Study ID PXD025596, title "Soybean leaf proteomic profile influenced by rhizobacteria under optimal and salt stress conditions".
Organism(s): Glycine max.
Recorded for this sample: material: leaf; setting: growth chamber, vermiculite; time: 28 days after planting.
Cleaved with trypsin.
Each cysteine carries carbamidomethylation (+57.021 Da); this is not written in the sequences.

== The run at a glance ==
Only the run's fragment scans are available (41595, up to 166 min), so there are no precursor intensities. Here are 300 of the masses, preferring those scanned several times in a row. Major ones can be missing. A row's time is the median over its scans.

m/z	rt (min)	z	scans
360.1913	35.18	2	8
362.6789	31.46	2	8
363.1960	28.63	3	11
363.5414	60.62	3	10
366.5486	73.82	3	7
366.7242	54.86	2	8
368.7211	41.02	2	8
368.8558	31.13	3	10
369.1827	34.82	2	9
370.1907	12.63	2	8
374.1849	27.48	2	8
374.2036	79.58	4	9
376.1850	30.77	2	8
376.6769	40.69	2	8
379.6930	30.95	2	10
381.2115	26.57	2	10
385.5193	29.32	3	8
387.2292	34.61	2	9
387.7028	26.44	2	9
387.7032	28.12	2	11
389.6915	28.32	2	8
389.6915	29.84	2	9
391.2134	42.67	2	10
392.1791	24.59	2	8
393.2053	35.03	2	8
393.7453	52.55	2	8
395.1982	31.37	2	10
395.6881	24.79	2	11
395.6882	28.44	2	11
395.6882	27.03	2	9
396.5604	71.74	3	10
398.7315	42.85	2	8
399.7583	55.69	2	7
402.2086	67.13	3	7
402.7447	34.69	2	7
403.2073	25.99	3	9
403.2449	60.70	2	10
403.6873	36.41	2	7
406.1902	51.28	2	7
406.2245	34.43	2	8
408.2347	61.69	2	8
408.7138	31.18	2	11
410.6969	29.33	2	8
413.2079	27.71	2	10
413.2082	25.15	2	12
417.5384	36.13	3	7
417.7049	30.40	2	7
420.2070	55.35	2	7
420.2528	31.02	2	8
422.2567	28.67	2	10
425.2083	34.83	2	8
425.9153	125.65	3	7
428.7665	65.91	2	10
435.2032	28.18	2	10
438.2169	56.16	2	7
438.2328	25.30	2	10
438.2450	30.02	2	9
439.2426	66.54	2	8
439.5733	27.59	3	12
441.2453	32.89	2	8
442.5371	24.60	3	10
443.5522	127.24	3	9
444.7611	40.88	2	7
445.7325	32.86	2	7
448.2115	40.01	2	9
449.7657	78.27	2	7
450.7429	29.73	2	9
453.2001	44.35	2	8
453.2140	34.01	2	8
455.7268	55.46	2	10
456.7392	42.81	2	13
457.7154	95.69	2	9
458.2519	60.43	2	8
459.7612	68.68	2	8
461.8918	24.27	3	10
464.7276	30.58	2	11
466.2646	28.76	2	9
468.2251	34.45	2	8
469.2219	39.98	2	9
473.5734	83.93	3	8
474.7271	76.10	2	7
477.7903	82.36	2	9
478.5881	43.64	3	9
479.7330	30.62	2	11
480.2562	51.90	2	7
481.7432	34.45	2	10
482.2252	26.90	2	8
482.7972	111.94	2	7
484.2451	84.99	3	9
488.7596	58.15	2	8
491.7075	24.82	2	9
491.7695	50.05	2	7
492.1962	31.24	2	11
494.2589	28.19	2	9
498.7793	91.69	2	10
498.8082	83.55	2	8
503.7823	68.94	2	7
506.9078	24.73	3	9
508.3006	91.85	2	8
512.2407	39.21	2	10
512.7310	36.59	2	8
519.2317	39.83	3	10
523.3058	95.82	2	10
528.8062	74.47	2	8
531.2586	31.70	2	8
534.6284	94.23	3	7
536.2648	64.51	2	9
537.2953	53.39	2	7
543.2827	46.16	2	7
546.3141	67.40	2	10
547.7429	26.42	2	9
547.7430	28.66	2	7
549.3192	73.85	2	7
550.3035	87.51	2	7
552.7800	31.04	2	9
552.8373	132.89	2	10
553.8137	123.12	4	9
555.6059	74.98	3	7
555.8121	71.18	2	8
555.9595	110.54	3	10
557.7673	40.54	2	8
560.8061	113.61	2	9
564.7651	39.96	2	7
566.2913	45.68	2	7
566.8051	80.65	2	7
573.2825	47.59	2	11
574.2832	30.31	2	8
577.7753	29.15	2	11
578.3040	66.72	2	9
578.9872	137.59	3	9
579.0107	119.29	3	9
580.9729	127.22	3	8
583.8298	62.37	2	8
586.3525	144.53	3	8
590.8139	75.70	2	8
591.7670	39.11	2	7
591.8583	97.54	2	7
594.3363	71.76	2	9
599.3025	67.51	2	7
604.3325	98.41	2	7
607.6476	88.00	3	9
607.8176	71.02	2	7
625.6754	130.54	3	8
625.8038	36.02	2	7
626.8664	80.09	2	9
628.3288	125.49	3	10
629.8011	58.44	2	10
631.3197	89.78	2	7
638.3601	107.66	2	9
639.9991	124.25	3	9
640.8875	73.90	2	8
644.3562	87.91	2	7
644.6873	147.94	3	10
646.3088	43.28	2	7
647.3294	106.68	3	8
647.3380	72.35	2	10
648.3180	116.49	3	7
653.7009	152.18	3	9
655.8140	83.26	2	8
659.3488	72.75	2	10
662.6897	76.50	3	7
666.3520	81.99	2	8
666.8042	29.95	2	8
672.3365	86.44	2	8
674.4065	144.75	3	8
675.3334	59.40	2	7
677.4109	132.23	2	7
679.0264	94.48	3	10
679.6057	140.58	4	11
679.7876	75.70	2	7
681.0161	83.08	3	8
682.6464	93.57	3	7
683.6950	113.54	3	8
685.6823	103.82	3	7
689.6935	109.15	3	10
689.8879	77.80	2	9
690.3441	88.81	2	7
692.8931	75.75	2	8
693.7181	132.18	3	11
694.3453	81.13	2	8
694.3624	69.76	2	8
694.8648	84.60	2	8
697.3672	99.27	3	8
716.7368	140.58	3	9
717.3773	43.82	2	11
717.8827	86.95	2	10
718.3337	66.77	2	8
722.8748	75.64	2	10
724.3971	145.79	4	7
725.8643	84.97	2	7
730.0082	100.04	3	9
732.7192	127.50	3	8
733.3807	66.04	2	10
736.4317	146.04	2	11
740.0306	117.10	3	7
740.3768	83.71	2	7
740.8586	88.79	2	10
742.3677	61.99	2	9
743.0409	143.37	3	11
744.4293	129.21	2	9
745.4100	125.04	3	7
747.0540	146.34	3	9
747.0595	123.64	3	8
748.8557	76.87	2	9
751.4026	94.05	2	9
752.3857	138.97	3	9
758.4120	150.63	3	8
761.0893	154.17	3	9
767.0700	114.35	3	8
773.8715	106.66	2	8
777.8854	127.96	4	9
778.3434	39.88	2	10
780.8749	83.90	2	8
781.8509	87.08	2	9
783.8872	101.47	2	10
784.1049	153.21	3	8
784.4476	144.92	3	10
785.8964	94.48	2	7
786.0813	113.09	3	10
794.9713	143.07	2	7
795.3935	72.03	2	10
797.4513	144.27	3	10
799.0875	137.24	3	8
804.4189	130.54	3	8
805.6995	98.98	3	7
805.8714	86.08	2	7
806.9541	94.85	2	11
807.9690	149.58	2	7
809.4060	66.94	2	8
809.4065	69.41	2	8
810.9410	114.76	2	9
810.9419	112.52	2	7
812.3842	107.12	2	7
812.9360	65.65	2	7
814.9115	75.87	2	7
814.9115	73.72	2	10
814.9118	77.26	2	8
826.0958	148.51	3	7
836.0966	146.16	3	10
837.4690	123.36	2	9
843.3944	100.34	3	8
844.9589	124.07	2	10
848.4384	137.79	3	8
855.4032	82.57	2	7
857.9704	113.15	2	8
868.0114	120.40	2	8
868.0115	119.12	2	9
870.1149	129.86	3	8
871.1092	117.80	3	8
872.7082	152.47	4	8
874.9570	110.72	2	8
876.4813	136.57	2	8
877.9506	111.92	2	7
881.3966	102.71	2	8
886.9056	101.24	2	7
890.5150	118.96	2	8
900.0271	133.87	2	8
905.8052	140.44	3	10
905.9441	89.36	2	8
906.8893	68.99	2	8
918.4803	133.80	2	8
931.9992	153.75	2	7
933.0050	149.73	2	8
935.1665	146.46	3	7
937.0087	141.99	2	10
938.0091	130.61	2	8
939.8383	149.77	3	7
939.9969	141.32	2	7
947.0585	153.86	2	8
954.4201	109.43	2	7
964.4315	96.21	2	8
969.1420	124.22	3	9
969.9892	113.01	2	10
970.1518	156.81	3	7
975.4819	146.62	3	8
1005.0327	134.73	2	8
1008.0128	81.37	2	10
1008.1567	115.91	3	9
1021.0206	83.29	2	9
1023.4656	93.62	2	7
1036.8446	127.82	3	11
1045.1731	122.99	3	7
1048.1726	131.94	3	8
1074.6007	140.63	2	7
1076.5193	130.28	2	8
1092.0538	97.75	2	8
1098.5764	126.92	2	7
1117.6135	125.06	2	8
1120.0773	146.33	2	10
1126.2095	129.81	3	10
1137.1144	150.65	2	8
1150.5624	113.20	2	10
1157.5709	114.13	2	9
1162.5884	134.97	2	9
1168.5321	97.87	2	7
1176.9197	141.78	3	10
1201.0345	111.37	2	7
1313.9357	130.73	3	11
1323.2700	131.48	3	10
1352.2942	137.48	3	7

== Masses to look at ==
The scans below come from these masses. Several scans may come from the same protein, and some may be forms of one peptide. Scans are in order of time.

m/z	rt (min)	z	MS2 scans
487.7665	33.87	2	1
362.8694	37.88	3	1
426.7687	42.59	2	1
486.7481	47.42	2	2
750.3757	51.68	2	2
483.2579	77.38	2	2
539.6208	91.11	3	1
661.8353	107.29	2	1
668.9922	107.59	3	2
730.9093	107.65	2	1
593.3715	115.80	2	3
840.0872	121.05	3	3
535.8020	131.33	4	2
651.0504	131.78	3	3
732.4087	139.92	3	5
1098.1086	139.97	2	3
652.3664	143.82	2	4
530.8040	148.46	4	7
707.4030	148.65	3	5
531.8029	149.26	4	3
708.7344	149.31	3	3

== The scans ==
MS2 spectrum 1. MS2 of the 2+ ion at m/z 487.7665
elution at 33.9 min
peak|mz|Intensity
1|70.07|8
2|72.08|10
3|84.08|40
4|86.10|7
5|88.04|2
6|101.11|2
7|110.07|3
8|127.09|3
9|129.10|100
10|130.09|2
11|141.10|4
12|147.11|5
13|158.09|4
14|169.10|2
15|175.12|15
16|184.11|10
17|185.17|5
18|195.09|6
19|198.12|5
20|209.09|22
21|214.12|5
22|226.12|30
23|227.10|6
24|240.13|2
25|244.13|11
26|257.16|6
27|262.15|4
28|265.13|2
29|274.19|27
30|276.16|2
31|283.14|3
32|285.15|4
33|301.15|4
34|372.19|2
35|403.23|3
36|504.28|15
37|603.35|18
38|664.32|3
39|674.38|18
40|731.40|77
Peak annotations:
y(7): 731.40
immonium K-NH3: 84.08
b(2)-H2O: 226.12
y(2): 274.19
y(5): 603.35
y(6): 674.38
y(1): 175.12
y(4): 504.28
b(2): 244.13
immonium V: 72.08
y(2)-NH3: 257.16
b(2)-NH3: 227.10
b(3): 301.15
y(1)-NH3: 158.09
b(3)-H2O: 283.14
y(3): 403.23
a(1): 88.04
b(4): 372.19
immonium K: 101.11
Match: DKGAVTEVR [confident, 99%]
Source protein: Cysteine proteinase (LOC100811719, C6TKC0)

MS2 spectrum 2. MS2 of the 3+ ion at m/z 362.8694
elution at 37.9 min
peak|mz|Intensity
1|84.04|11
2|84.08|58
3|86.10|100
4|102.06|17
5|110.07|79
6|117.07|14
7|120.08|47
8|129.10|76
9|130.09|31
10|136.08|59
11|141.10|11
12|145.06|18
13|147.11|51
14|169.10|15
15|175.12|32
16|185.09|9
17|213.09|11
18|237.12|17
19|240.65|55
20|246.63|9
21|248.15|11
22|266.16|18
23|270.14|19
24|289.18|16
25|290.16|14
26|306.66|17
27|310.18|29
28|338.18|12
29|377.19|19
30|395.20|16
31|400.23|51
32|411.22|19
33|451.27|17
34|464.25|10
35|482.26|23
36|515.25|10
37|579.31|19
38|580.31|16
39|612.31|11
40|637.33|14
Peak annotations:
immonium L/I: 86.10
immonium H: 110.07
y(1)-H2O: 129.10
immonium Y: 136.08
immonium K-NH3: 84.08
y(1): 147.11
y(1)-NH3: 130.09
y(2): 310.18
y(4): 482.26
b(3)-H2O: 377.19
y(3): 411.22
y(5): 579.31
int(PAT): 270.14
b(2): 266.16
immonium E: 102.06
b(3): 395.20
int(PA): 169.10
y(5)^2: 290.16
b(2)-H2O: 248.15
immonium E-H2O: 84.04
int(PA-CO): 141.10
y(4)-H2O: 464.25
Match: HKELPATYK [confident, 99%]
Source protein: H15 domain-containing protein (LOC100785055, I1LBM9)

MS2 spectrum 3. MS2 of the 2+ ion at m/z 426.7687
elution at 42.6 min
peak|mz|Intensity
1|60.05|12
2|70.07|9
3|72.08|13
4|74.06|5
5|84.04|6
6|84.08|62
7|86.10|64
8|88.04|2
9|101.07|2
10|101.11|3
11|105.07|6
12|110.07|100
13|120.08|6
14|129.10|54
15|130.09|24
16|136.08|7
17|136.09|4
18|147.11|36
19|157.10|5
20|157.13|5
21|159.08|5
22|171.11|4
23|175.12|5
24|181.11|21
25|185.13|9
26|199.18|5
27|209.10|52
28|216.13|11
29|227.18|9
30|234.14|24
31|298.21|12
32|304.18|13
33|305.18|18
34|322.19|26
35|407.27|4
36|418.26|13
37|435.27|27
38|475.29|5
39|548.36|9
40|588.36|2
Peak annotations:
immonium H: 110.07
immonium L/I: 86.10
immonium K-NH3: 84.08
y(1)-H2O: 129.10
b(2): 209.10
y(1): 147.11
b(4): 435.27
b(3): 322.19
y(2): 234.14
y(1)-NH3: 130.09
a(2): 181.11
y(3): 305.18
b(3)-H2O: 304.18
y(4): 418.26
int(AII): 298.21
immonium S: 60.05
y(2)-H2O: 216.13
int(II): 227.18
b(5): 548.36
int(AI): 185.13
int(AI-CO): 157.13
int(II-CO): 199.18
int(AS): 159.08
a(4): 407.27
immonium K: 101.11
Match: HAIIIASK [confident, 99%]
Source protein: Coatomer subunit alpha (LOC100805072, I1NHR3)

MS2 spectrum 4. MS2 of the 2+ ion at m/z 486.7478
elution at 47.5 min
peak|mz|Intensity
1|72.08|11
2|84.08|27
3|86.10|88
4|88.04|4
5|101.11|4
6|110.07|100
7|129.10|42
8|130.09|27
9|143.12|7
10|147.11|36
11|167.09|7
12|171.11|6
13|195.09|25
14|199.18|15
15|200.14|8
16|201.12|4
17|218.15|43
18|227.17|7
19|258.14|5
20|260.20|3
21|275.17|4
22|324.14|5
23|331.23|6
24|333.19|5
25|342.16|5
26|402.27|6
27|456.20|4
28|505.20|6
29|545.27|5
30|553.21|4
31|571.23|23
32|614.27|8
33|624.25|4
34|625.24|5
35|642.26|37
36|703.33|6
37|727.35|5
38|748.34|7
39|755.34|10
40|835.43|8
Peak annotations:
immonium H: 110.07
immonium L/I: 86.10
y(2): 218.15
y(1)-H2O: 129.10
b(6): 642.26
y(1): 147.11
y(1)-NH3: 130.09
immonium K-NH3: 84.08
b(2): 195.09
b(5): 571.23
b(7): 755.34
y(8): 835.43
a(6): 614.27
y(2)-H2O: 200.14
a(2): 167.09
y(4): 402.27
y(3): 331.23
b(6)-NH3: 625.24
b(3)-H2O: 324.14
b(3): 342.16
b(5)-H2O: 553.21
b(4): 456.20
b(6)-H2O: 624.25
immonium D: 88.04
y(2)-NH3: 201.12
immonium K: 101.11
Match: HGFNDAIAK [confident, 99%]
Source protein: Sugar phosphate transporter domain-containing protein (LOC732611, I1M068)

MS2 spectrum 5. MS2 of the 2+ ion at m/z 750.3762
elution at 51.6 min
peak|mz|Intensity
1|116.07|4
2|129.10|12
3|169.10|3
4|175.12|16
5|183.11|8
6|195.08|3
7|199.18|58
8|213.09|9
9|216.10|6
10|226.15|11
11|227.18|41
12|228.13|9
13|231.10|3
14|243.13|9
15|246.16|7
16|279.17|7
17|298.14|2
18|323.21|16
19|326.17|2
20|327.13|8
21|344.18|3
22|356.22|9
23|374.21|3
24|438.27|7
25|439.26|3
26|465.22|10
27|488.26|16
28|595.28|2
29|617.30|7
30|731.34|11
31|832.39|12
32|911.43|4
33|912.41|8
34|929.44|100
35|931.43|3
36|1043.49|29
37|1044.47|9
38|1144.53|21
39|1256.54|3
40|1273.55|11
Peak annotations:
y(8): 929.44
a(2): 199.18
b(2): 227.18
y(9): 1043.49
y(10): 1144.53
y(1): 175.12
y(4): 488.26
y(7): 832.39
y(6): 731.34
y(8)^2: 465.22
b(3): 356.22
int(LE): 243.13
int(ET-H2O): 213.09
y(8)-NH3: 912.41
y(2): 246.16
y(5): 617.30
int(TN): 216.10
y(8)-H2O: 911.43
y(11)-NH3: 1256.54
int(ET): 231.10
int(LET): 344.18
y(3): 374.21
int(LET-H2O): 326.17
Match: LLETNPTNENQAR [confident, 99%]
Source protein: Coatomer subunit alpha (LOC100805072, I1NHR3)

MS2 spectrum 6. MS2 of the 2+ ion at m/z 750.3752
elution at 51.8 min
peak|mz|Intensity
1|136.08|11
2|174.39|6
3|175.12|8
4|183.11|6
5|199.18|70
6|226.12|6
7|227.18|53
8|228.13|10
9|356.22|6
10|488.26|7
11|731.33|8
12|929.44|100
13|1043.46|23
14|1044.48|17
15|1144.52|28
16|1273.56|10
Same precursor as scan 5 and at about the same time. The peaks in common include that scan's b(2), b(3), y(1), y(4), y(6), y(8) and y(10).
Peak annotations:
y(8): 929.44
a(2): 199.18
b(2): 227.18
y(10): 1144.52
y(11): 1273.56
y(6): 731.33
y(1): 175.12
y(4): 488.26
b(3): 356.22
Match: LLETNPTNENQAR [confident, 99%]
Source protein: Coatomer subunit alpha (LOC100805072, I1NHR3)

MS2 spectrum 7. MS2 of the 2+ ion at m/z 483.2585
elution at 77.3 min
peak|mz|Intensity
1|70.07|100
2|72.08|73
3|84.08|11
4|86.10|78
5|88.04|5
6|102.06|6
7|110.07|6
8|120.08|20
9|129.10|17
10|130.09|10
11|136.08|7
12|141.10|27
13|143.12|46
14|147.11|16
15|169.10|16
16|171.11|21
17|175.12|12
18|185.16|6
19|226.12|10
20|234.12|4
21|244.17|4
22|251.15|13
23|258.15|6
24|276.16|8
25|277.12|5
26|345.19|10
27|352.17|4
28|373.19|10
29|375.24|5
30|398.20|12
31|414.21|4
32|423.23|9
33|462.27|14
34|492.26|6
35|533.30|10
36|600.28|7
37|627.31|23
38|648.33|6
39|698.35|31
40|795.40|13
Peak annotations:
immonium P: 70.07
immonium V: 72.08
a(2): 143.12
y(6): 698.35
int(AP-CO): 141.10
y(5): 627.31
b(2): 171.11
immonium F: 120.08
y(1)-H2O: 129.10
y(1): 147.11
int(AP): 169.10
y(7): 795.40
y(7)^2: 398.20
immonium K-NH3: 84.08
int(PAGF): 373.19
int(PAG): 226.12
y(1)-NH3: 130.09
y(3): 423.23
y(2): 276.16
immonium E: 102.06
y(2)-H2O: 258.15
int(FE): 277.12
int(GFF): 352.17
Match: VAPAGFFEK [confident, 99%]
Source protein: Sugar phosphate transporter domain-containing protein (LOC732611, I1M068)

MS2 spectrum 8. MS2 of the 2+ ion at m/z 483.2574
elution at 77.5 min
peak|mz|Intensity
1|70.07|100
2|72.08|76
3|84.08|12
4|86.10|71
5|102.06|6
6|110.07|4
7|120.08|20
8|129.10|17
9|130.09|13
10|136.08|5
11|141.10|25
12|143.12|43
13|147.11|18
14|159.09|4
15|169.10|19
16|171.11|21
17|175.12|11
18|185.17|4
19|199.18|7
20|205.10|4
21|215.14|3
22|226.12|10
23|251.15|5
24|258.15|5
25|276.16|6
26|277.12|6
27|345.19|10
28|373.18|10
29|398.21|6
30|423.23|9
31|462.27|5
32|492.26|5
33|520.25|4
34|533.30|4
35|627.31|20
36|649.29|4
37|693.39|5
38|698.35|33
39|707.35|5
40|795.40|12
The same precursor as scan 7 and at about the same time. Shared peaks include scan 7's b(2), y(1), y(3), y(5), y(6), y(7) and y(7)^2.
Peak annotations:
immonium P: 70.07
immonium V: 72.08
a(2): 143.12
y(6): 698.35
int(AP-CO): 141.10
b(2): 171.11
immonium F: 120.08
y(5): 627.31
int(AP): 169.10
y(1): 147.11
y(1)-H2O: 129.10
y(1)-NH3: 130.09
y(7): 795.40
immonium K-NH3: 84.08
int(PAG): 226.12
int(PAGF): 373.18
y(3): 423.23
y(7)^2: 398.21
int(FE): 277.12
immonium E: 102.06
y(2)-H2O: 258.15
int(GF): 205.10
int(PAGFF): 520.25
int(PAGFFE): 649.29
Match: VAPAGFFEK [confident, 99%]
Source protein: Sugar phosphate transporter domain-containing protein (LOC732611, I1M068)

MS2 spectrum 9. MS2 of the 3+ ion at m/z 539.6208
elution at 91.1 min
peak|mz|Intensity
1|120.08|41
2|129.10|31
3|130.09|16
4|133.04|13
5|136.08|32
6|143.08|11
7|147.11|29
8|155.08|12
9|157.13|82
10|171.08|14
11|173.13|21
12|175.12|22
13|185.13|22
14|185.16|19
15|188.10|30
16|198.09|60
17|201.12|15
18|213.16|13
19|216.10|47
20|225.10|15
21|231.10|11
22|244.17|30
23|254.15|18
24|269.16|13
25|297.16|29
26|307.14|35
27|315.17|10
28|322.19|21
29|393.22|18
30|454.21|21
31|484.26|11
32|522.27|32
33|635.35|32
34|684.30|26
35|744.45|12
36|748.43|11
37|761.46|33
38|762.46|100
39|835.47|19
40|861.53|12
Peak annotations:
a(2): 157.13
immonium F: 120.08
y(2): 307.14
y(1)-H2O: 129.10
y(1): 147.11
int(SQV-H2O): 297.16
y(5): 684.30
b(2): 185.13
y(3): 454.21
int(ALH): 322.19
y(1)-NH3: 130.09
immonium C(cam): 133.04
int(SQV): 315.17
Match: AIALHSQVITEFCK [probable, 90%]
Source protein: Proton gradient regulation 5 (LOC100782797, C6TMI4)

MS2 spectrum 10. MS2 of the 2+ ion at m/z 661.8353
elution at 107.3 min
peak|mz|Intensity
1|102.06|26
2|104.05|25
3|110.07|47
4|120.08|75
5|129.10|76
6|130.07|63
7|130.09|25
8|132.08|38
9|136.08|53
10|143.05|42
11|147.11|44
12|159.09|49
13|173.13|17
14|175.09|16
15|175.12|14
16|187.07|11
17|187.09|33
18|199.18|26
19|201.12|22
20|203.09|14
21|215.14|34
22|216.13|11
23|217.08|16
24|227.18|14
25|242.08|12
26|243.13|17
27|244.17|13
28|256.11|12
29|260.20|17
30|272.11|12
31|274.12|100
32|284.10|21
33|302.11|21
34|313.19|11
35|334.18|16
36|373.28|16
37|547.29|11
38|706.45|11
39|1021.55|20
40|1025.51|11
Peak annotations:
a(2): 274.12
y(1)-H2O: 129.10
immonium Y: 136.08
immonium W: 159.09
y(1): 147.11
immonium E: 102.06
y(1)-NH3: 130.09
b(2): 302.11
b(2)-H2O: 284.10
y(9): 1021.55
y(2): 260.20
y(3): 373.28
int(GYL): 334.18
y(6): 706.45
Match: DWGEEGYLLIK [confident, 99%]
Source protein: Cysteine proteinase (LOC100811719, C6TKC0)

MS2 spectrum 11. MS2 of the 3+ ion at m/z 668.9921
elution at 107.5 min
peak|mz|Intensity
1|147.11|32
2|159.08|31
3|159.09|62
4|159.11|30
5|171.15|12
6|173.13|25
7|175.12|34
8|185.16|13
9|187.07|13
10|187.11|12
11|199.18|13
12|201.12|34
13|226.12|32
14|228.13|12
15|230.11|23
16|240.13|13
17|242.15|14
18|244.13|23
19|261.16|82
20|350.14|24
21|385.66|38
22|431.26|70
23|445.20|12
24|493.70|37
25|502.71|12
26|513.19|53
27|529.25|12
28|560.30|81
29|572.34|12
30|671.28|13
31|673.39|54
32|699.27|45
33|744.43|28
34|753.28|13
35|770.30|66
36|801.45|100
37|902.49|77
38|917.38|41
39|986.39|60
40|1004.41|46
Peak annotations:
y(8): 801.45
y(2): 261.16
y(5): 560.30
y(9): 902.49
y(4): 431.26
b(6): 770.30
immonium W: 159.09
b(8)-H2O: 986.39
y(6): 673.39
b(4): 513.19
b(8): 1004.41
b(5): 699.27
b(7): 917.38
b(6)^2: 385.66
b(8)-H2O^2: 493.70
int(VT): 201.12
y(1): 147.11
int(TG): 159.08
int(SV-CO): 159.11
y(7): 744.43
int(VT-CO): 173.13
b(5)^2: 350.14
y(2)-NH3: 244.13
int(TGA): 230.11
int(GAI): 242.15
int(EG): 187.07
a(5): 671.28
b(6)-NH3: 753.28
int(IN): 228.13
int(SV): 187.11
b(8)^2: 502.71
Match: CQSHWAFSVTGAIEGINK [confident, 99%]
Source protein: Cysteine proteinase (LOC100811719, C6TKC0)

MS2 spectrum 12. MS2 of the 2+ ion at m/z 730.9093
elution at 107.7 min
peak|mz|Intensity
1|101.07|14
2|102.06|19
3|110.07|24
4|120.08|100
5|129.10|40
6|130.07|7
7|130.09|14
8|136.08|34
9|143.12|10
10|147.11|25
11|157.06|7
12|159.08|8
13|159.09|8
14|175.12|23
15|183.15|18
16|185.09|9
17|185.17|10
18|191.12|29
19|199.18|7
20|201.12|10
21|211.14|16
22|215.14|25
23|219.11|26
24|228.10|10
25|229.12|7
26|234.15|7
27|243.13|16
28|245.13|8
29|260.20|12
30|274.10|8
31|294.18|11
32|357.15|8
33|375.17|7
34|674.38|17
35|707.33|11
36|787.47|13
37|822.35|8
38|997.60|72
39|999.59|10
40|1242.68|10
Peak annotations:
immonium F: 120.08
y(9): 997.60
a(2): 191.12
b(2): 219.11
y(1): 175.12
immonium E: 102.06
int(PI-CO): 183.15
y(6): 674.38
int(PI): 211.14
y(7): 787.47
int(IS): 201.12
int(SA): 159.08
b(4)-H2O: 375.17
int(VE): 229.12
Match: AFSSAPIISLAVER [probable, 90%]
Source protein: Coatomer subunit alpha (LOC100805072, I1NHR3)

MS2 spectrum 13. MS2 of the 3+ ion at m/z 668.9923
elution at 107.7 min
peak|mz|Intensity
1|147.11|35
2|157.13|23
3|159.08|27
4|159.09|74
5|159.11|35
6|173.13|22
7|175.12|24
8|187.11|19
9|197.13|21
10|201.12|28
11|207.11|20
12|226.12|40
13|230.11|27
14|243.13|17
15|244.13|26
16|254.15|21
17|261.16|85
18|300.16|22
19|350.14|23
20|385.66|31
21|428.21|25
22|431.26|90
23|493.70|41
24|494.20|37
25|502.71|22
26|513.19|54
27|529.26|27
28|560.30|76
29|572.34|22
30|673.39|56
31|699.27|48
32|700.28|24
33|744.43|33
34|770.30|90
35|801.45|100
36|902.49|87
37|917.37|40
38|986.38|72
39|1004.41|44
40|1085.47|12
The same precursor as scan 11 and at about the same time. Shared peaks include that scan's y(1), y(2), y(4), y(5), y(6), y(7), y(8) and y(9).
Peak annotations:
y(8): 801.45
b(6): 770.30
y(4): 431.26
y(9): 902.49
y(2): 261.16
y(5): 560.30
immonium W: 159.09
b(8)-H2O: 986.38
y(6): 673.39
b(4): 513.19
b(5): 699.27
b(8): 1004.41
b(8)-H2O^2: 493.70
b(7): 917.37
b(8)-NH3^2: 494.20
y(1): 147.11
int(SV-CO): 159.11
y(7): 744.43
b(6)^2: 385.66
int(VT): 201.12
int(TGA): 230.11
int(TG): 159.08
y(2)-NH3: 244.13
b(5)^2: 350.14
int(IEG): 300.16
int(VT-CO): 173.13
b(8)^2: 502.71
int(SV): 187.11
int(IE): 243.13
b(9)-H2O: 1085.47
Match: CQSHWAFSVTGAIEGINK [confident, 99%]
Source protein: Cysteine proteinase (LOC100811719, C6TKC0)

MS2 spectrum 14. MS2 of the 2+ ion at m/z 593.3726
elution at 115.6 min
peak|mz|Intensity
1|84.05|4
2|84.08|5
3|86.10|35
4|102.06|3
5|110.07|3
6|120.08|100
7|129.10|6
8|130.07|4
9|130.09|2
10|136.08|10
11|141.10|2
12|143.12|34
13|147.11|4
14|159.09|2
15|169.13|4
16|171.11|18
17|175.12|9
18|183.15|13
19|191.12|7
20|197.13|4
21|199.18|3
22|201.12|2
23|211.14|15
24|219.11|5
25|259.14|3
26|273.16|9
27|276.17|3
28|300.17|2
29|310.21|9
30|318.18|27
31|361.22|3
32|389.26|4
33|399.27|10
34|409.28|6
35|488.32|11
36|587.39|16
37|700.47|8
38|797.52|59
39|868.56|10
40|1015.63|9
Peak annotations:
immonium F: 120.08
y(7): 797.52
immonium L/I: 86.10
a(2): 143.12
b(3): 318.18
b(2): 171.11
y(5): 587.39
int(PL): 211.14
int(PL-CO): 183.15
y(4): 488.32
y(8): 868.56
y(7)^2: 399.27
y(9): 1015.63
int(PLV): 310.21
y(1): 175.12
y(6): 700.47
int(FA-CO): 191.12
int(PLVV): 409.28
int(FA): 219.11
y(2)-NH3: 259.14
y(2): 276.17
b(3)-H2O: 300.17
Match: GIFAPLVVITR [confident, 99%]
Source protein: Proton gradient regulation 5 (LOC100782797, C6TMI4)

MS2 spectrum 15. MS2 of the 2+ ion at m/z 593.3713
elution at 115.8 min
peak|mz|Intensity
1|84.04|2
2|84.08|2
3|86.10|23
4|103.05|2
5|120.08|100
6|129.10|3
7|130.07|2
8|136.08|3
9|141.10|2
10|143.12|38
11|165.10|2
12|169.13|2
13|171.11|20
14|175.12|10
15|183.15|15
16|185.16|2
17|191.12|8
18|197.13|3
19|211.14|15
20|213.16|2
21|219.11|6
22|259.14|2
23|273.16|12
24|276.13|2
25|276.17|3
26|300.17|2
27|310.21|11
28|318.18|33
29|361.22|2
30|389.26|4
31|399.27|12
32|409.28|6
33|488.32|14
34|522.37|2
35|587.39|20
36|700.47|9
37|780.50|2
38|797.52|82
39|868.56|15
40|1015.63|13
Same precursor as scan 14 and at about the same time. Recurring here: that scan's y(2), y(4), y(5), y(6), y(7), y(7)^2, y(8) and y(9).
Peak annotations:
immonium F: 120.08
y(7): 797.52
a(2): 143.12
b(3): 318.18
immonium L/I: 86.10
b(2): 171.11
y(5): 587.39
int(PL-CO): 183.15
y(8): 868.56
int(PL): 211.14
y(4): 488.32
y(9): 1015.63
y(7)^2: 399.27
int(PLV): 310.21
y(1): 175.12
y(6): 700.47
int(FA-CO): 191.12
int(PLVV): 409.28
int(FA): 219.11
y(2): 276.17
y(2)-NH3: 259.14
b(3)-H2O: 300.17
y(7)-NH3: 780.50
int(PLVVI): 522.37
int(LV-CO): 185.16
int(LV): 213.16
Match: GIFAPLVVITR [confident, 99%]
Source protein: Proton gradient regulation 5 (LOC100782797, C6TMI4)

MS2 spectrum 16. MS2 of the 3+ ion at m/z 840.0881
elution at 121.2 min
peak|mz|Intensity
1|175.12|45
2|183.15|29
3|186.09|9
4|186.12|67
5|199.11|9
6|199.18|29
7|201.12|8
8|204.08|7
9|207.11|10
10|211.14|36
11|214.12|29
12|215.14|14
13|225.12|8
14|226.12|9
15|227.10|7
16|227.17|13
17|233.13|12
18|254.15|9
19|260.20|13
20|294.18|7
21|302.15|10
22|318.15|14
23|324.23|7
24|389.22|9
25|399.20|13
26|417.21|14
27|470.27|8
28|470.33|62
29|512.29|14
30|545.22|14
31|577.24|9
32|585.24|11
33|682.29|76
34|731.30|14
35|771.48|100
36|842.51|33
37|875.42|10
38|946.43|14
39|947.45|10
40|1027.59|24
Peak annotations:
y(7): 771.48
a(2): 186.12
y(4): 470.33
int(PI): 211.14
y(8): 842.51
b(2): 214.12
int(PI-CO): 183.15
int(II-CO): 199.18
y(10): 1027.59
int(PYGV): 417.21
int(PYG): 318.15
b(6): 731.30
int(PGFPI): 512.29
b(5): 545.22
y(2): 260.20
int(II): 227.17
int(PGFP): 399.20
int(PGF): 302.15
int(APG): 226.12
int(NA): 186.09
int(PYGVC): 577.24
int(PII): 324.23
Match: NVSDEWPYGVCAINAAPGFPIIK [probable, 90%]
Source protein: Cysteine proteinase (LOC100811719, C6TKC0)

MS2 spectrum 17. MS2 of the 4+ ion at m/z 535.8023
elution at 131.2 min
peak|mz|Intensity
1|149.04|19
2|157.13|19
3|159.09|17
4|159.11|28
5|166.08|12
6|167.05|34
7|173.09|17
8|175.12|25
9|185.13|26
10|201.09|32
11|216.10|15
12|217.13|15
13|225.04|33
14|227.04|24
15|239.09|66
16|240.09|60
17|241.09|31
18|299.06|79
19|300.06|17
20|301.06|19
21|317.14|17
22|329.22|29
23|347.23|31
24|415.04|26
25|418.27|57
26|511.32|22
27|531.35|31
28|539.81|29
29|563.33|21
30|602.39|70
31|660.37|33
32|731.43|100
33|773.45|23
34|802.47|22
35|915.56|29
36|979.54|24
Peak annotations:
y(7): 731.43
y(6): 602.39
y(4): 418.27
b(6): 660.37
int(AE): 201.09
y(5): 531.35
y(3): 347.23
y(9): 915.56
b(10)^2: 539.81
y(3)-H2O: 329.22
int(IA): 185.13
b(9): 979.54
y(8): 802.47
b(5): 563.33
int(IA-CO): 157.13
int(AE-CO): 173.09
Match: KPLSHPTFAVM[Oxidation]IAEAIASLK [confident, 99%]
Source protein: a variant or close relative of H15 domain-containing protein (LOC100785055, I1LBM9)

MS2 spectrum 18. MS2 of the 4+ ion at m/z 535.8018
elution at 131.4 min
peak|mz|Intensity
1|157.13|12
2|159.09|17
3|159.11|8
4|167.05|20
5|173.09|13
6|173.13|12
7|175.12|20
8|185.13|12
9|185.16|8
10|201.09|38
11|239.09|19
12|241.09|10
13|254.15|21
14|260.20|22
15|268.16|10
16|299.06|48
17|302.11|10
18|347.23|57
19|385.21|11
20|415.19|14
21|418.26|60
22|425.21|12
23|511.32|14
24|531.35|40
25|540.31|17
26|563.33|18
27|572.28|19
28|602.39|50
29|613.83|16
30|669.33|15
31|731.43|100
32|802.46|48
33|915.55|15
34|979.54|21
Same precursor as scan 17 and at about the same time. Shared peaks include scan 17's b(9), y(3), y(4), y(5), y(6), y(7), y(8) and y(9).
Peak annotations:
y(7): 731.43
y(4): 418.26
y(3): 347.23
y(6): 602.39
y(8): 802.46
y(5): 531.35
int(AE): 201.09
y(2): 260.20
b(9): 979.54
b(5): 563.33
y(9): 915.55
int(AE-CO): 173.09
int(IA-CO): 157.13
int(IA): 185.13
int(IAEA): 385.21
Match: KPLSHPTFAVM[Oxidation]IAEAIASLK [confident, 99%]
Source protein: a variant or close relative of H15 domain-containing protein (LOC100785055, I1LBM9)

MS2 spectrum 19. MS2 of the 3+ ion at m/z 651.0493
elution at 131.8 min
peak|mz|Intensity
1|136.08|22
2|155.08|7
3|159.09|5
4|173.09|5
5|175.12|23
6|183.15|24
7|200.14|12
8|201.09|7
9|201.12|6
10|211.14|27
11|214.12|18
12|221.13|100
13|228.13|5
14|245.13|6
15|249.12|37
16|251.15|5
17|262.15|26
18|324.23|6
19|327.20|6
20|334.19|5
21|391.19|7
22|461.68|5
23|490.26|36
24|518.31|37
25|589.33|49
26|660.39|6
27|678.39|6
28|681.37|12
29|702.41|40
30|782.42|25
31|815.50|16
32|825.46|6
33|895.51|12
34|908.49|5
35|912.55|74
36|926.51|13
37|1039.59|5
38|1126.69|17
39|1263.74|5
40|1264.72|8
Peak annotations:
a(2): 221.13
y(8): 912.55
y(5): 589.33
y(6): 702.41
b(2): 249.12
y(4): 490.26
int(IP): 211.14
y(2): 262.15
int(IP-CO): 183.15
y(1): 175.12
int(VN): 214.12
y(10): 1126.69
y(7): 815.50
b(8): 926.51
int(NI-CO): 200.14
y(3): 391.19
int(VNI): 327.20
b(7): 825.46
y(2)-NH3: 245.13
int(IPL): 324.23
b(9): 1039.59
b(8)-H2O: 908.49
int(NI): 228.13
y(11): 1263.74
int(LH): 251.15
Match: TFVNILHTIPLIVVESR [confident, 99%]
Source protein: Coatomer subunit alpha (LOC100805072, I1NHR3)

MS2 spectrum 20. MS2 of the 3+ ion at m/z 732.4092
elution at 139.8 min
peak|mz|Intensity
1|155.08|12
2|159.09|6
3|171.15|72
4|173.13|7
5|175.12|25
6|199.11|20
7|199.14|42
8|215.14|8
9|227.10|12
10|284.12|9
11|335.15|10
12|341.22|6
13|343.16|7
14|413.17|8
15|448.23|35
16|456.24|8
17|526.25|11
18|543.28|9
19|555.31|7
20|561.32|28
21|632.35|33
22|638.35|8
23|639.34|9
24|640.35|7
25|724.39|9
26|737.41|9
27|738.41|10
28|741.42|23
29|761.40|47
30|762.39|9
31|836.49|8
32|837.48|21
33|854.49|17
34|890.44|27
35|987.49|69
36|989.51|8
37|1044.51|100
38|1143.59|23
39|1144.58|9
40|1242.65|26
Peak annotations:
y(9): 1044.51
a(2): 171.15
y(8): 987.49
y(6): 761.40
b(2): 199.14
y(3): 448.23
y(5): 632.35
y(4): 561.32
y(7): 890.44
y(11): 1242.65
y(1): 175.12
y(10): 1143.59
b(7): 741.42
b(8)-NH3: 837.48
int(PE-CO): 199.11
b(8): 854.49
int(GP): 155.08
int(PE): 227.10
y(2): 335.15
b(7)-NH3: 724.39
int(GPE): 284.12
int(GPEE): 413.17
int(IDNL): 456.24
b(8)-H2O: 836.49
int(IDN): 343.16
int(NLL): 341.22
Match: VVSIDNLLVVVGPEEALLCR [confident, 99%]
Source protein: Cysteine proteinase (LOC100811719, C6TKC0)

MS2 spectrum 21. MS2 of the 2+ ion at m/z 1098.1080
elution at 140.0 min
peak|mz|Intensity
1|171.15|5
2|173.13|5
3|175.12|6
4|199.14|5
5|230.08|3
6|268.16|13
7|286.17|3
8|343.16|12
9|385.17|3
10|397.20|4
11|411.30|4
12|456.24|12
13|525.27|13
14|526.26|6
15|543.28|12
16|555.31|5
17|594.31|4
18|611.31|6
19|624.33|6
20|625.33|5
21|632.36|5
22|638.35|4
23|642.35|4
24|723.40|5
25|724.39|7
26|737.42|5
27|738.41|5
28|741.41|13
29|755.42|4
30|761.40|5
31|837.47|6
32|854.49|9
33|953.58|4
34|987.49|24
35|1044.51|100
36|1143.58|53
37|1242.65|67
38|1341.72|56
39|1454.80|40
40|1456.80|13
Same neutral mass as scan 20, at another charge and at about the same time. Recurring here: scan 20's b(8), y(1), y(5), y(6), y(8), y(9), y(10) and y(11).
Peak annotations:
y(9): 1044.51
y(11): 1242.65
y(12): 1341.72
y(10): 1143.58
y(13): 1454.80
y(8): 987.49
b(7): 741.41
b(3)-H2O: 268.16
int(IDNL): 456.24
int(IDN): 343.16
b(8): 854.49
b(7)-NH3: 724.39
b(8)-NH3: 837.47
b(6)-NH3: 611.31
y(1): 175.12
y(5): 632.36
b(7)-H2O: 723.40
y(6): 761.40
a(2): 171.15
b(2): 199.14
b(9): 953.58
int(LVVV): 411.30
int(DN): 230.08
b(3): 286.17
Match: VVSIDNLLVVVGPEEALLCR [confident, 99%]
Source protein: Cysteine proteinase (LOC100811719, C6TKC0)

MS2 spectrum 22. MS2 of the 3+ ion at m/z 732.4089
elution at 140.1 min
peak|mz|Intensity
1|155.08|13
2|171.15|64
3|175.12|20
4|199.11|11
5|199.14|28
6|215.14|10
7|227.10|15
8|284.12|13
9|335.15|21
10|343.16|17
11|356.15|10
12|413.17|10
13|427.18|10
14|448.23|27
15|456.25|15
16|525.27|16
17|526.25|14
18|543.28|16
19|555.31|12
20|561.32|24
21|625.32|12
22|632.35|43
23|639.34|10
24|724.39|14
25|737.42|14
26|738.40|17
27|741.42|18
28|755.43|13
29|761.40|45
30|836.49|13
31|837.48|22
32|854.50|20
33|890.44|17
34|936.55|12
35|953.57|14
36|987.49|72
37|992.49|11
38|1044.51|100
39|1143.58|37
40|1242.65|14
The same precursor as scan 20 and at about the same time. Shared peaks include scan 20's y(4), y(5), y(6), y(7), y(8), y(9), y(10) and y(11).
Peak annotations:
y(9): 1044.51
y(8): 987.49
a(2): 171.15
y(6): 761.40
y(5): 632.35
y(10): 1143.58
b(2): 199.14
y(3): 448.23
y(4): 561.32
b(8)-NH3: 837.48
y(2): 335.15
b(8): 854.50
y(1): 175.12
b(7): 741.42
int(IDN): 343.16
y(7): 890.44
int(IDNL): 456.25
int(PE): 227.10
y(11): 1242.65
b(9): 953.57
b(7)-NH3: 724.39
b(8)-H2O: 836.49
int(GP): 155.08
int(GPE): 284.12
b(9)-NH3: 936.55
int(PE-CO): 199.11
int(PEEA): 427.18
int(GPEE): 413.17
int(PEE): 356.15
Match: VVSIDNLLVVVGPEEALLCR [confident, 99%]
Source protein: Cysteine proteinase (LOC100811719, C6TKC0)

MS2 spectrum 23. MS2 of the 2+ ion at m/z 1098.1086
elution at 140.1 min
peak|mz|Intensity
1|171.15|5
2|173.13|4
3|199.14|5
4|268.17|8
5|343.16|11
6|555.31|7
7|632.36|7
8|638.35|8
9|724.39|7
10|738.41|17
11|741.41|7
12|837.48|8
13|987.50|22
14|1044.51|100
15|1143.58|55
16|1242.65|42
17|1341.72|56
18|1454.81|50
The same precursor as scan 21 and at about the same time. The peaks in common include that scan's b(7), y(5), y(8), y(9), y(10), y(11), y(12) and y(13).
Peak annotations:
y(9): 1044.51
y(12): 1341.72
y(10): 1143.58
y(13): 1454.81
y(11): 1242.65
y(8): 987.50
int(IDN): 343.16
b(8)-NH3: 837.48
b(3)-H2O: 268.17
b(7): 741.41
b(7)-NH3: 724.39
y(5): 632.36
a(2): 171.15
b(2): 199.14
Match: VVSIDNLLVVVGPEEALLCR [probable, 90%]
Source protein: Cysteine proteinase (LOC100811719, C6TKC0)

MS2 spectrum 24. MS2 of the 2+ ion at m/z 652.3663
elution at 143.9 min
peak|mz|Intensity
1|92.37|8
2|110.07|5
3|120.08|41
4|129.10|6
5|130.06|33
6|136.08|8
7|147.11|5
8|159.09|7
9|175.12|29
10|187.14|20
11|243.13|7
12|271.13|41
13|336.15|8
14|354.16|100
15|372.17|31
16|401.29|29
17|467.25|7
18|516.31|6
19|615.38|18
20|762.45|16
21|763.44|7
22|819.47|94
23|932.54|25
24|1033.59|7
Peak annotations:
immonium F: 120.08
y(1): 175.12
y(8): 932.54
y(5): 615.38
y(6): 762.45
Match: GLGGSAVFVARNR [likely, 75%]
Source protein: a variant or close relative of Coatomer subunit alpha (LOC100805072, I1NHR3), if the peptide is right

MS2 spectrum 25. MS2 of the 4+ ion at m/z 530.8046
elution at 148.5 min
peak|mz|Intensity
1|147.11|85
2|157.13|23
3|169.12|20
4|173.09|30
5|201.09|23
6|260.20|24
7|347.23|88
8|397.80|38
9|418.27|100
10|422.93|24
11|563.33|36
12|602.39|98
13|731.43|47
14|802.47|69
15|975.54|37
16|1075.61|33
Peak annotations:
y(4): 418.27
y(6): 602.39
y(3): 347.23
y(1): 147.11
y(8): 802.47
y(7): 731.43
b(9): 975.54
b(5): 563.33
int(AE-CO): 173.09
y(2): 260.20
int(AE): 201.09
Match: KPLSHPPFAVMIAEAIASLK [probable, 90%]
Source protein: H15 domain-containing protein (LOC100785055, I1LBM9)

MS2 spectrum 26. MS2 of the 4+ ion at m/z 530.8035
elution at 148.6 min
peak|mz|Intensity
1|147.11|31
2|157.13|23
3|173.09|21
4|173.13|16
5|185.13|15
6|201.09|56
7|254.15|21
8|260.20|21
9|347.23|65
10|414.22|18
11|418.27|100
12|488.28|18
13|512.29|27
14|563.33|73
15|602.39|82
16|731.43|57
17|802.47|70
The same precursor as scan 25 and at about the same time. Shared peaks include scan 25's b(5), y(1), y(2), y(3), y(4), y(6), y(7) and y(8).
Peak annotations:
y(4): 418.27
y(6): 602.39
b(5): 563.33
y(8): 802.47
y(3): 347.23
y(7): 731.43
int(AE): 201.09
y(1): 147.11
int(PPFAV): 512.29
int(IA-CO): 157.13
y(2): 260.20
int(AE-CO): 173.09
b(9)^2: 488.28
int(IA): 185.13
Match: KPLSHPPFAVMIAEAIASLK [probable, 90%]
Source protein: H15 domain-containing protein (LOC100785055, I1LBM9)

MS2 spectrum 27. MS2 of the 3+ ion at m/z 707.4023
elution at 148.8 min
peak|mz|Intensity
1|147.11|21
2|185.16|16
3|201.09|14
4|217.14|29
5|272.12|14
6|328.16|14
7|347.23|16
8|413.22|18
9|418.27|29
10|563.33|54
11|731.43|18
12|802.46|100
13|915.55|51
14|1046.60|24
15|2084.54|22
Same neutral mass as scan 26, in a different charge state and at about the same time. The peaks in common include that scan's b(5), y(1), y(3), y(4), y(7) and y(8).
Peak annotations:
y(8): 802.46
b(5): 563.33
y(9): 915.55
y(4): 418.27
y(10): 1046.60
y(1): 147.11
y(7): 731.43
int(PPFA): 413.22
y(3): 347.23
int(AE): 201.09
int(AEA): 272.12
Match: KPLSHPPFAVMIAEAIASLK [probable, 90%]
Source protein: H15 domain-containing protein (LOC100785055, I1LBM9)

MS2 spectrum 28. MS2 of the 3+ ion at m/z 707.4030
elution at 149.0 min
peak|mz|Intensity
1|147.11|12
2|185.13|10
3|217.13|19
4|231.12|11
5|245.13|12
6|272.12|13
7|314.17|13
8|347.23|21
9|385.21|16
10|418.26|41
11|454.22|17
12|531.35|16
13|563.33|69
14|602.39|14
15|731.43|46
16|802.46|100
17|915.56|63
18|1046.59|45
The same precursor as scan 27 and at about the same time. Shared peaks include scan 27's b(5), y(1), y(3), y(4), y(7), y(8), y(9) and y(10).
Peak annotations:
y(8): 802.46
b(5): 563.33
y(9): 915.56
y(7): 731.43
y(10): 1046.59
y(4): 418.26
y(3): 347.23
int(PF-CO): 217.13
int(IAEA): 385.21
y(5): 531.35
y(6): 602.39
int(AEA): 272.12
int(IAE): 314.17
int(PF): 245.13
y(1): 147.11
int(VM): 231.12
int(IA): 185.13
Match: KPLSHPPFAVMIAEAIASLK [confident, 99%]
Source protein: H15 domain-containing protein (LOC100785055, I1LBM9)

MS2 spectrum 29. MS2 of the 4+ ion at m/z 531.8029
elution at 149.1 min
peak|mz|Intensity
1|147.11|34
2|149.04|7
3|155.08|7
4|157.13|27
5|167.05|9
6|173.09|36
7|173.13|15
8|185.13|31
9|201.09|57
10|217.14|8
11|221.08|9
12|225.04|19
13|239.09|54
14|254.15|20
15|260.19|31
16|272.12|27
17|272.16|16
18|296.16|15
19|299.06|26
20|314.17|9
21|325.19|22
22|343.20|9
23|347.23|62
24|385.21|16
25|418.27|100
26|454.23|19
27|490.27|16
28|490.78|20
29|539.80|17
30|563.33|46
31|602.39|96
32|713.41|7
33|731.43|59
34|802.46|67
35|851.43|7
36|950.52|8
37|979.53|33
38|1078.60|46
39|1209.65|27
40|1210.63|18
Against scan 18, this peptide measures about 16.00 Da lighter. Shared peaks include that scan's b(5), b(9), y(2), y(3), y(4), y(6), y(7) and y(8).
Peak annotations:
y(4): 418.27
y(6): 602.39
y(8): 802.46
y(3): 347.23
y(7): 731.43
int(AE): 201.09
b(5): 563.33
b(10): 1078.60
int(AE-CO): 173.09
y(1): 147.11
b(9): 979.53
y(2): 260.19
int(IA): 185.13
int(IA-CO): 157.13
b(11): 1209.65
int(AEA): 272.12
int(IAS-H2O): 254.15
b(10)^2: 539.80
int(IAEA): 385.21
b(9)^2: 490.27
int(IAS): 272.16
int(IAE-H2O): 296.16
int(AIAS): 343.20
int(IAE): 314.17
y(7)-H2O: 713.41
Match: KPLSHPTFAVMIAEAIASLK [confident, 99%]
Source protein: a variant or close relative of H15 domain-containing protein (LOC100785055, I1LBM9)

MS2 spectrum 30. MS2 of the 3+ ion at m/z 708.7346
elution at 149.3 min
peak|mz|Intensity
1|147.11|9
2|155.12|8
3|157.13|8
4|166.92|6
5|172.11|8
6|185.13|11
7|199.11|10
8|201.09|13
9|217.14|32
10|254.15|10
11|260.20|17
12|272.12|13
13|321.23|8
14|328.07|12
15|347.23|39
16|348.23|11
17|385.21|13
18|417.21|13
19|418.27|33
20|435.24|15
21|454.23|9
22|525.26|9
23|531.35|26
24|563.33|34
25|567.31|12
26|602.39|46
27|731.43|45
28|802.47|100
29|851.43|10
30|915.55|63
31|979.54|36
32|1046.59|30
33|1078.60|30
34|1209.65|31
The same neutral mass as scan 29, at another charge and at about the same time. Recurring here: that scan's b(11), y(1), y(2), y(3), y(4), y(6), y(7) and y(8).
Peak annotations:
y(8): 802.47
y(9): 915.55
y(6): 602.39
y(7): 731.43
y(3): 347.23
b(9): 979.54
b(5): 563.33
y(4): 418.27
b(11): 1209.65
y(10): 1046.59
b(10): 1078.60
y(5): 531.35
y(2): 260.20
int(PLSH): 435.24
int(PTFA): 417.21
int(IAEA): 385.21
int(AE): 201.09
int(AEA): 272.12
int(IA): 185.13
int(PT): 199.11
y(1): 147.11
int(IA-CO): 157.13
b(3)-H2O: 321.23
Match: KPLSHPTFAVMIAEAIASLK [confident, 99%]
Source protein: a variant or close relative of H15 domain-containing protein (LOC100785055, I1LBM9)

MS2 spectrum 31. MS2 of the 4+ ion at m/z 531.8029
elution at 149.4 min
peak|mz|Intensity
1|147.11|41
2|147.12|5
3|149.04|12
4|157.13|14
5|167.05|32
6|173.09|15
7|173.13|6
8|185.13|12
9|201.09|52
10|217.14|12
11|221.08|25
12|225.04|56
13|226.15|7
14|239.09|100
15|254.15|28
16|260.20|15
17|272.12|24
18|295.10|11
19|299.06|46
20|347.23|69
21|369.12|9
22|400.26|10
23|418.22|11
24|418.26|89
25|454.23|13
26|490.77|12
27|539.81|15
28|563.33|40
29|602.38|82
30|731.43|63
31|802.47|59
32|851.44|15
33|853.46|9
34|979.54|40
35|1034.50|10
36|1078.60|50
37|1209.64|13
Same precursor as scan 29 and at about the same time. The peaks in common include that scan's b(11), y(1), y(2), y(3), y(4), y(6), y(7) and y(8).
Peak annotations:
y(4): 418.26
y(6): 602.38
y(3): 347.23
y(7): 731.43
y(8): 802.47
int(AE): 201.09
b(10): 1078.60
y(1): 147.11
b(9): 979.54
b(5): 563.33
int(AEA): 272.12
y(2): 260.20
int(AE-CO): 173.09
b(10)^2: 539.81
int(IA-CO): 157.13
b(11): 1209.64
int(IA): 185.13
y(4)-H2O: 400.26
b(2): 226.15
Match: KPLSHPTFAVMIAEAIASLK [confident, 99%]
Source protein: a variant or close relative of H15 domain-containing protein (LOC100785055, I1LBM9)

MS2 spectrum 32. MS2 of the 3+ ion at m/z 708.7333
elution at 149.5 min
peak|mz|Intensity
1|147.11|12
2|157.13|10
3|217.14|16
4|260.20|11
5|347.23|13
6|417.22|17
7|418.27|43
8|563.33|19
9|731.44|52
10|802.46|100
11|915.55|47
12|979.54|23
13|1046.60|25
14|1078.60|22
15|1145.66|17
Same precursor as scan 30 and at about the same time. Recurring here: that scan's y(1), y(2), y(3), y(4), y(7), y(8), y(9) and y(10).
Peak annotations:
y(8): 802.46
y(7): 731.44
y(9): 915.55
y(4): 418.27
y(10): 1046.60
b(9): 979.54
b(10): 1078.60
b(5): 563.33
y(11): 1145.66
y(3): 347.23
y(1): 147.11
y(2): 260.20
Match: KPLSHPTFAVMIAEAIASLK [confident, 99%]
Source protein: a variant or close relative of H15 domain-containing protein (LOC100785055, I1LBM9)

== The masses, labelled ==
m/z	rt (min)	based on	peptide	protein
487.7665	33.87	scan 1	DKGAVTEVR	Cysteine proteinase (C6TKC0)
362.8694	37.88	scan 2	HKELPATYK	H15 domain-containing protein (I1LBM9)
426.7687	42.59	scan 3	HAIIIASK	Coatomer subunit alpha (I1NHR3)
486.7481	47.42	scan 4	HGFNDAIAK	Sugar phosphate transporter domain-containing protein (I1M068)
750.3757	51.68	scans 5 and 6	LLETNPTNENQAR	Coatomer subunit alpha (I1NHR3)
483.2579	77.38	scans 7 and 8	VAPAGFFEK	Sugar phosphate transporter domain-containing protein (I1M068)
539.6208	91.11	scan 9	AIALHSQVITEFCK	Proton gradient regulation 5 (C6TMI4)
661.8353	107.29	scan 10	DWGEEGYLLIK	Cysteine proteinase (C6TKC0)
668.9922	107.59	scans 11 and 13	CQSHWAFSVTGAIEGINK	Cysteine proteinase (C6TKC0)
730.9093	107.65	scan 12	AFSSAPIISLAVER	Coatomer subunit alpha (I1NHR3)
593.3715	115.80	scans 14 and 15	GIFAPLVVITR	Proton gradient regulation 5 (C6TMI4)
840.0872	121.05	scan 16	NVSDEWPYGVCAINAAPGFPIIK	Cysteine proteinase (C6TKC0)
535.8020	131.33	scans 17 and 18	KPLSHPTFAVM[Oxidation]IAEAIASLK	a variant or close relative of H15 domain-containing protein (I1LBM9)
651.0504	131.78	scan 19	TFVNILHTIPLIVVESR	Coatomer subunit alpha (I1NHR3)
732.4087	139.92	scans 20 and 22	VVSIDNLLVVVGPEEALLCR	Cysteine proteinase (C6TKC0)
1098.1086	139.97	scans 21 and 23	VVSIDNLLVVVGPEEALLCR	Cysteine proteinase (C6TKC0)
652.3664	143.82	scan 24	GLGGSAVFVARNR (uncertain)	a variant or close relative of Coatomer subunit alpha (I1NHR3), if the peptide is right
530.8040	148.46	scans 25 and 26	KPLSHPPFAVMIAEAIASLK	H15 domain-containing protein (I1LBM9)
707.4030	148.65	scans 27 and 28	KPLSHPPFAVMIAEAIASLK	H15 domain-containing protein (I1LBM9)
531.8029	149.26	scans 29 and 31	KPLSHPTFAVMIAEAIASLK	a variant or close relative of H15 domain-containing protein (I1LBM9)
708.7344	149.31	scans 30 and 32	KPLSHPTFAVMIAEAIASLK	a variant or close relative of H15 domain-containing protein (I1LBM9)

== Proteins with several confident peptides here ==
- Scans 1, 10, 11, 13, 16, 20, 21, 22 and 23: 5 peptides of Cysteine proteinase (LOC100811719, C6TKC0). These scans cover residues 145-153, 158-175, 239-258, 320-330 and 332-354 of its 362 residues.
- Scans 2, 17, 18, 25, 26, 27, 28, 29, 30, 31 and 32: 3 peptides of H15 domain-containing protein (LOC100785055, I1LBM9) or of its close relatives.
- Scans 3, 5, 6, 12 and 19: 4 peptides of Coatomer subunit alpha (LOC100805072, I1NHR3). These scans cover residues 510-517, 967-980, 1025-1041 and 1121-1133 of its 1218 residues. Scan 24 may belong here too.
- Scans 4, 7 and 8: 2 peptides of Sugar phosphate transporter domain-containing protein (LOC732611, I1M068). These scans cover residues 90-98 and 304-312 of its 406 residues.
- Scans 9, 14 and 15: 2 peptides of Proton gradient regulation 5 (LOC100782797, C6TMI4). These scans cover residues 61-71 and 86-99 of its 126 residues.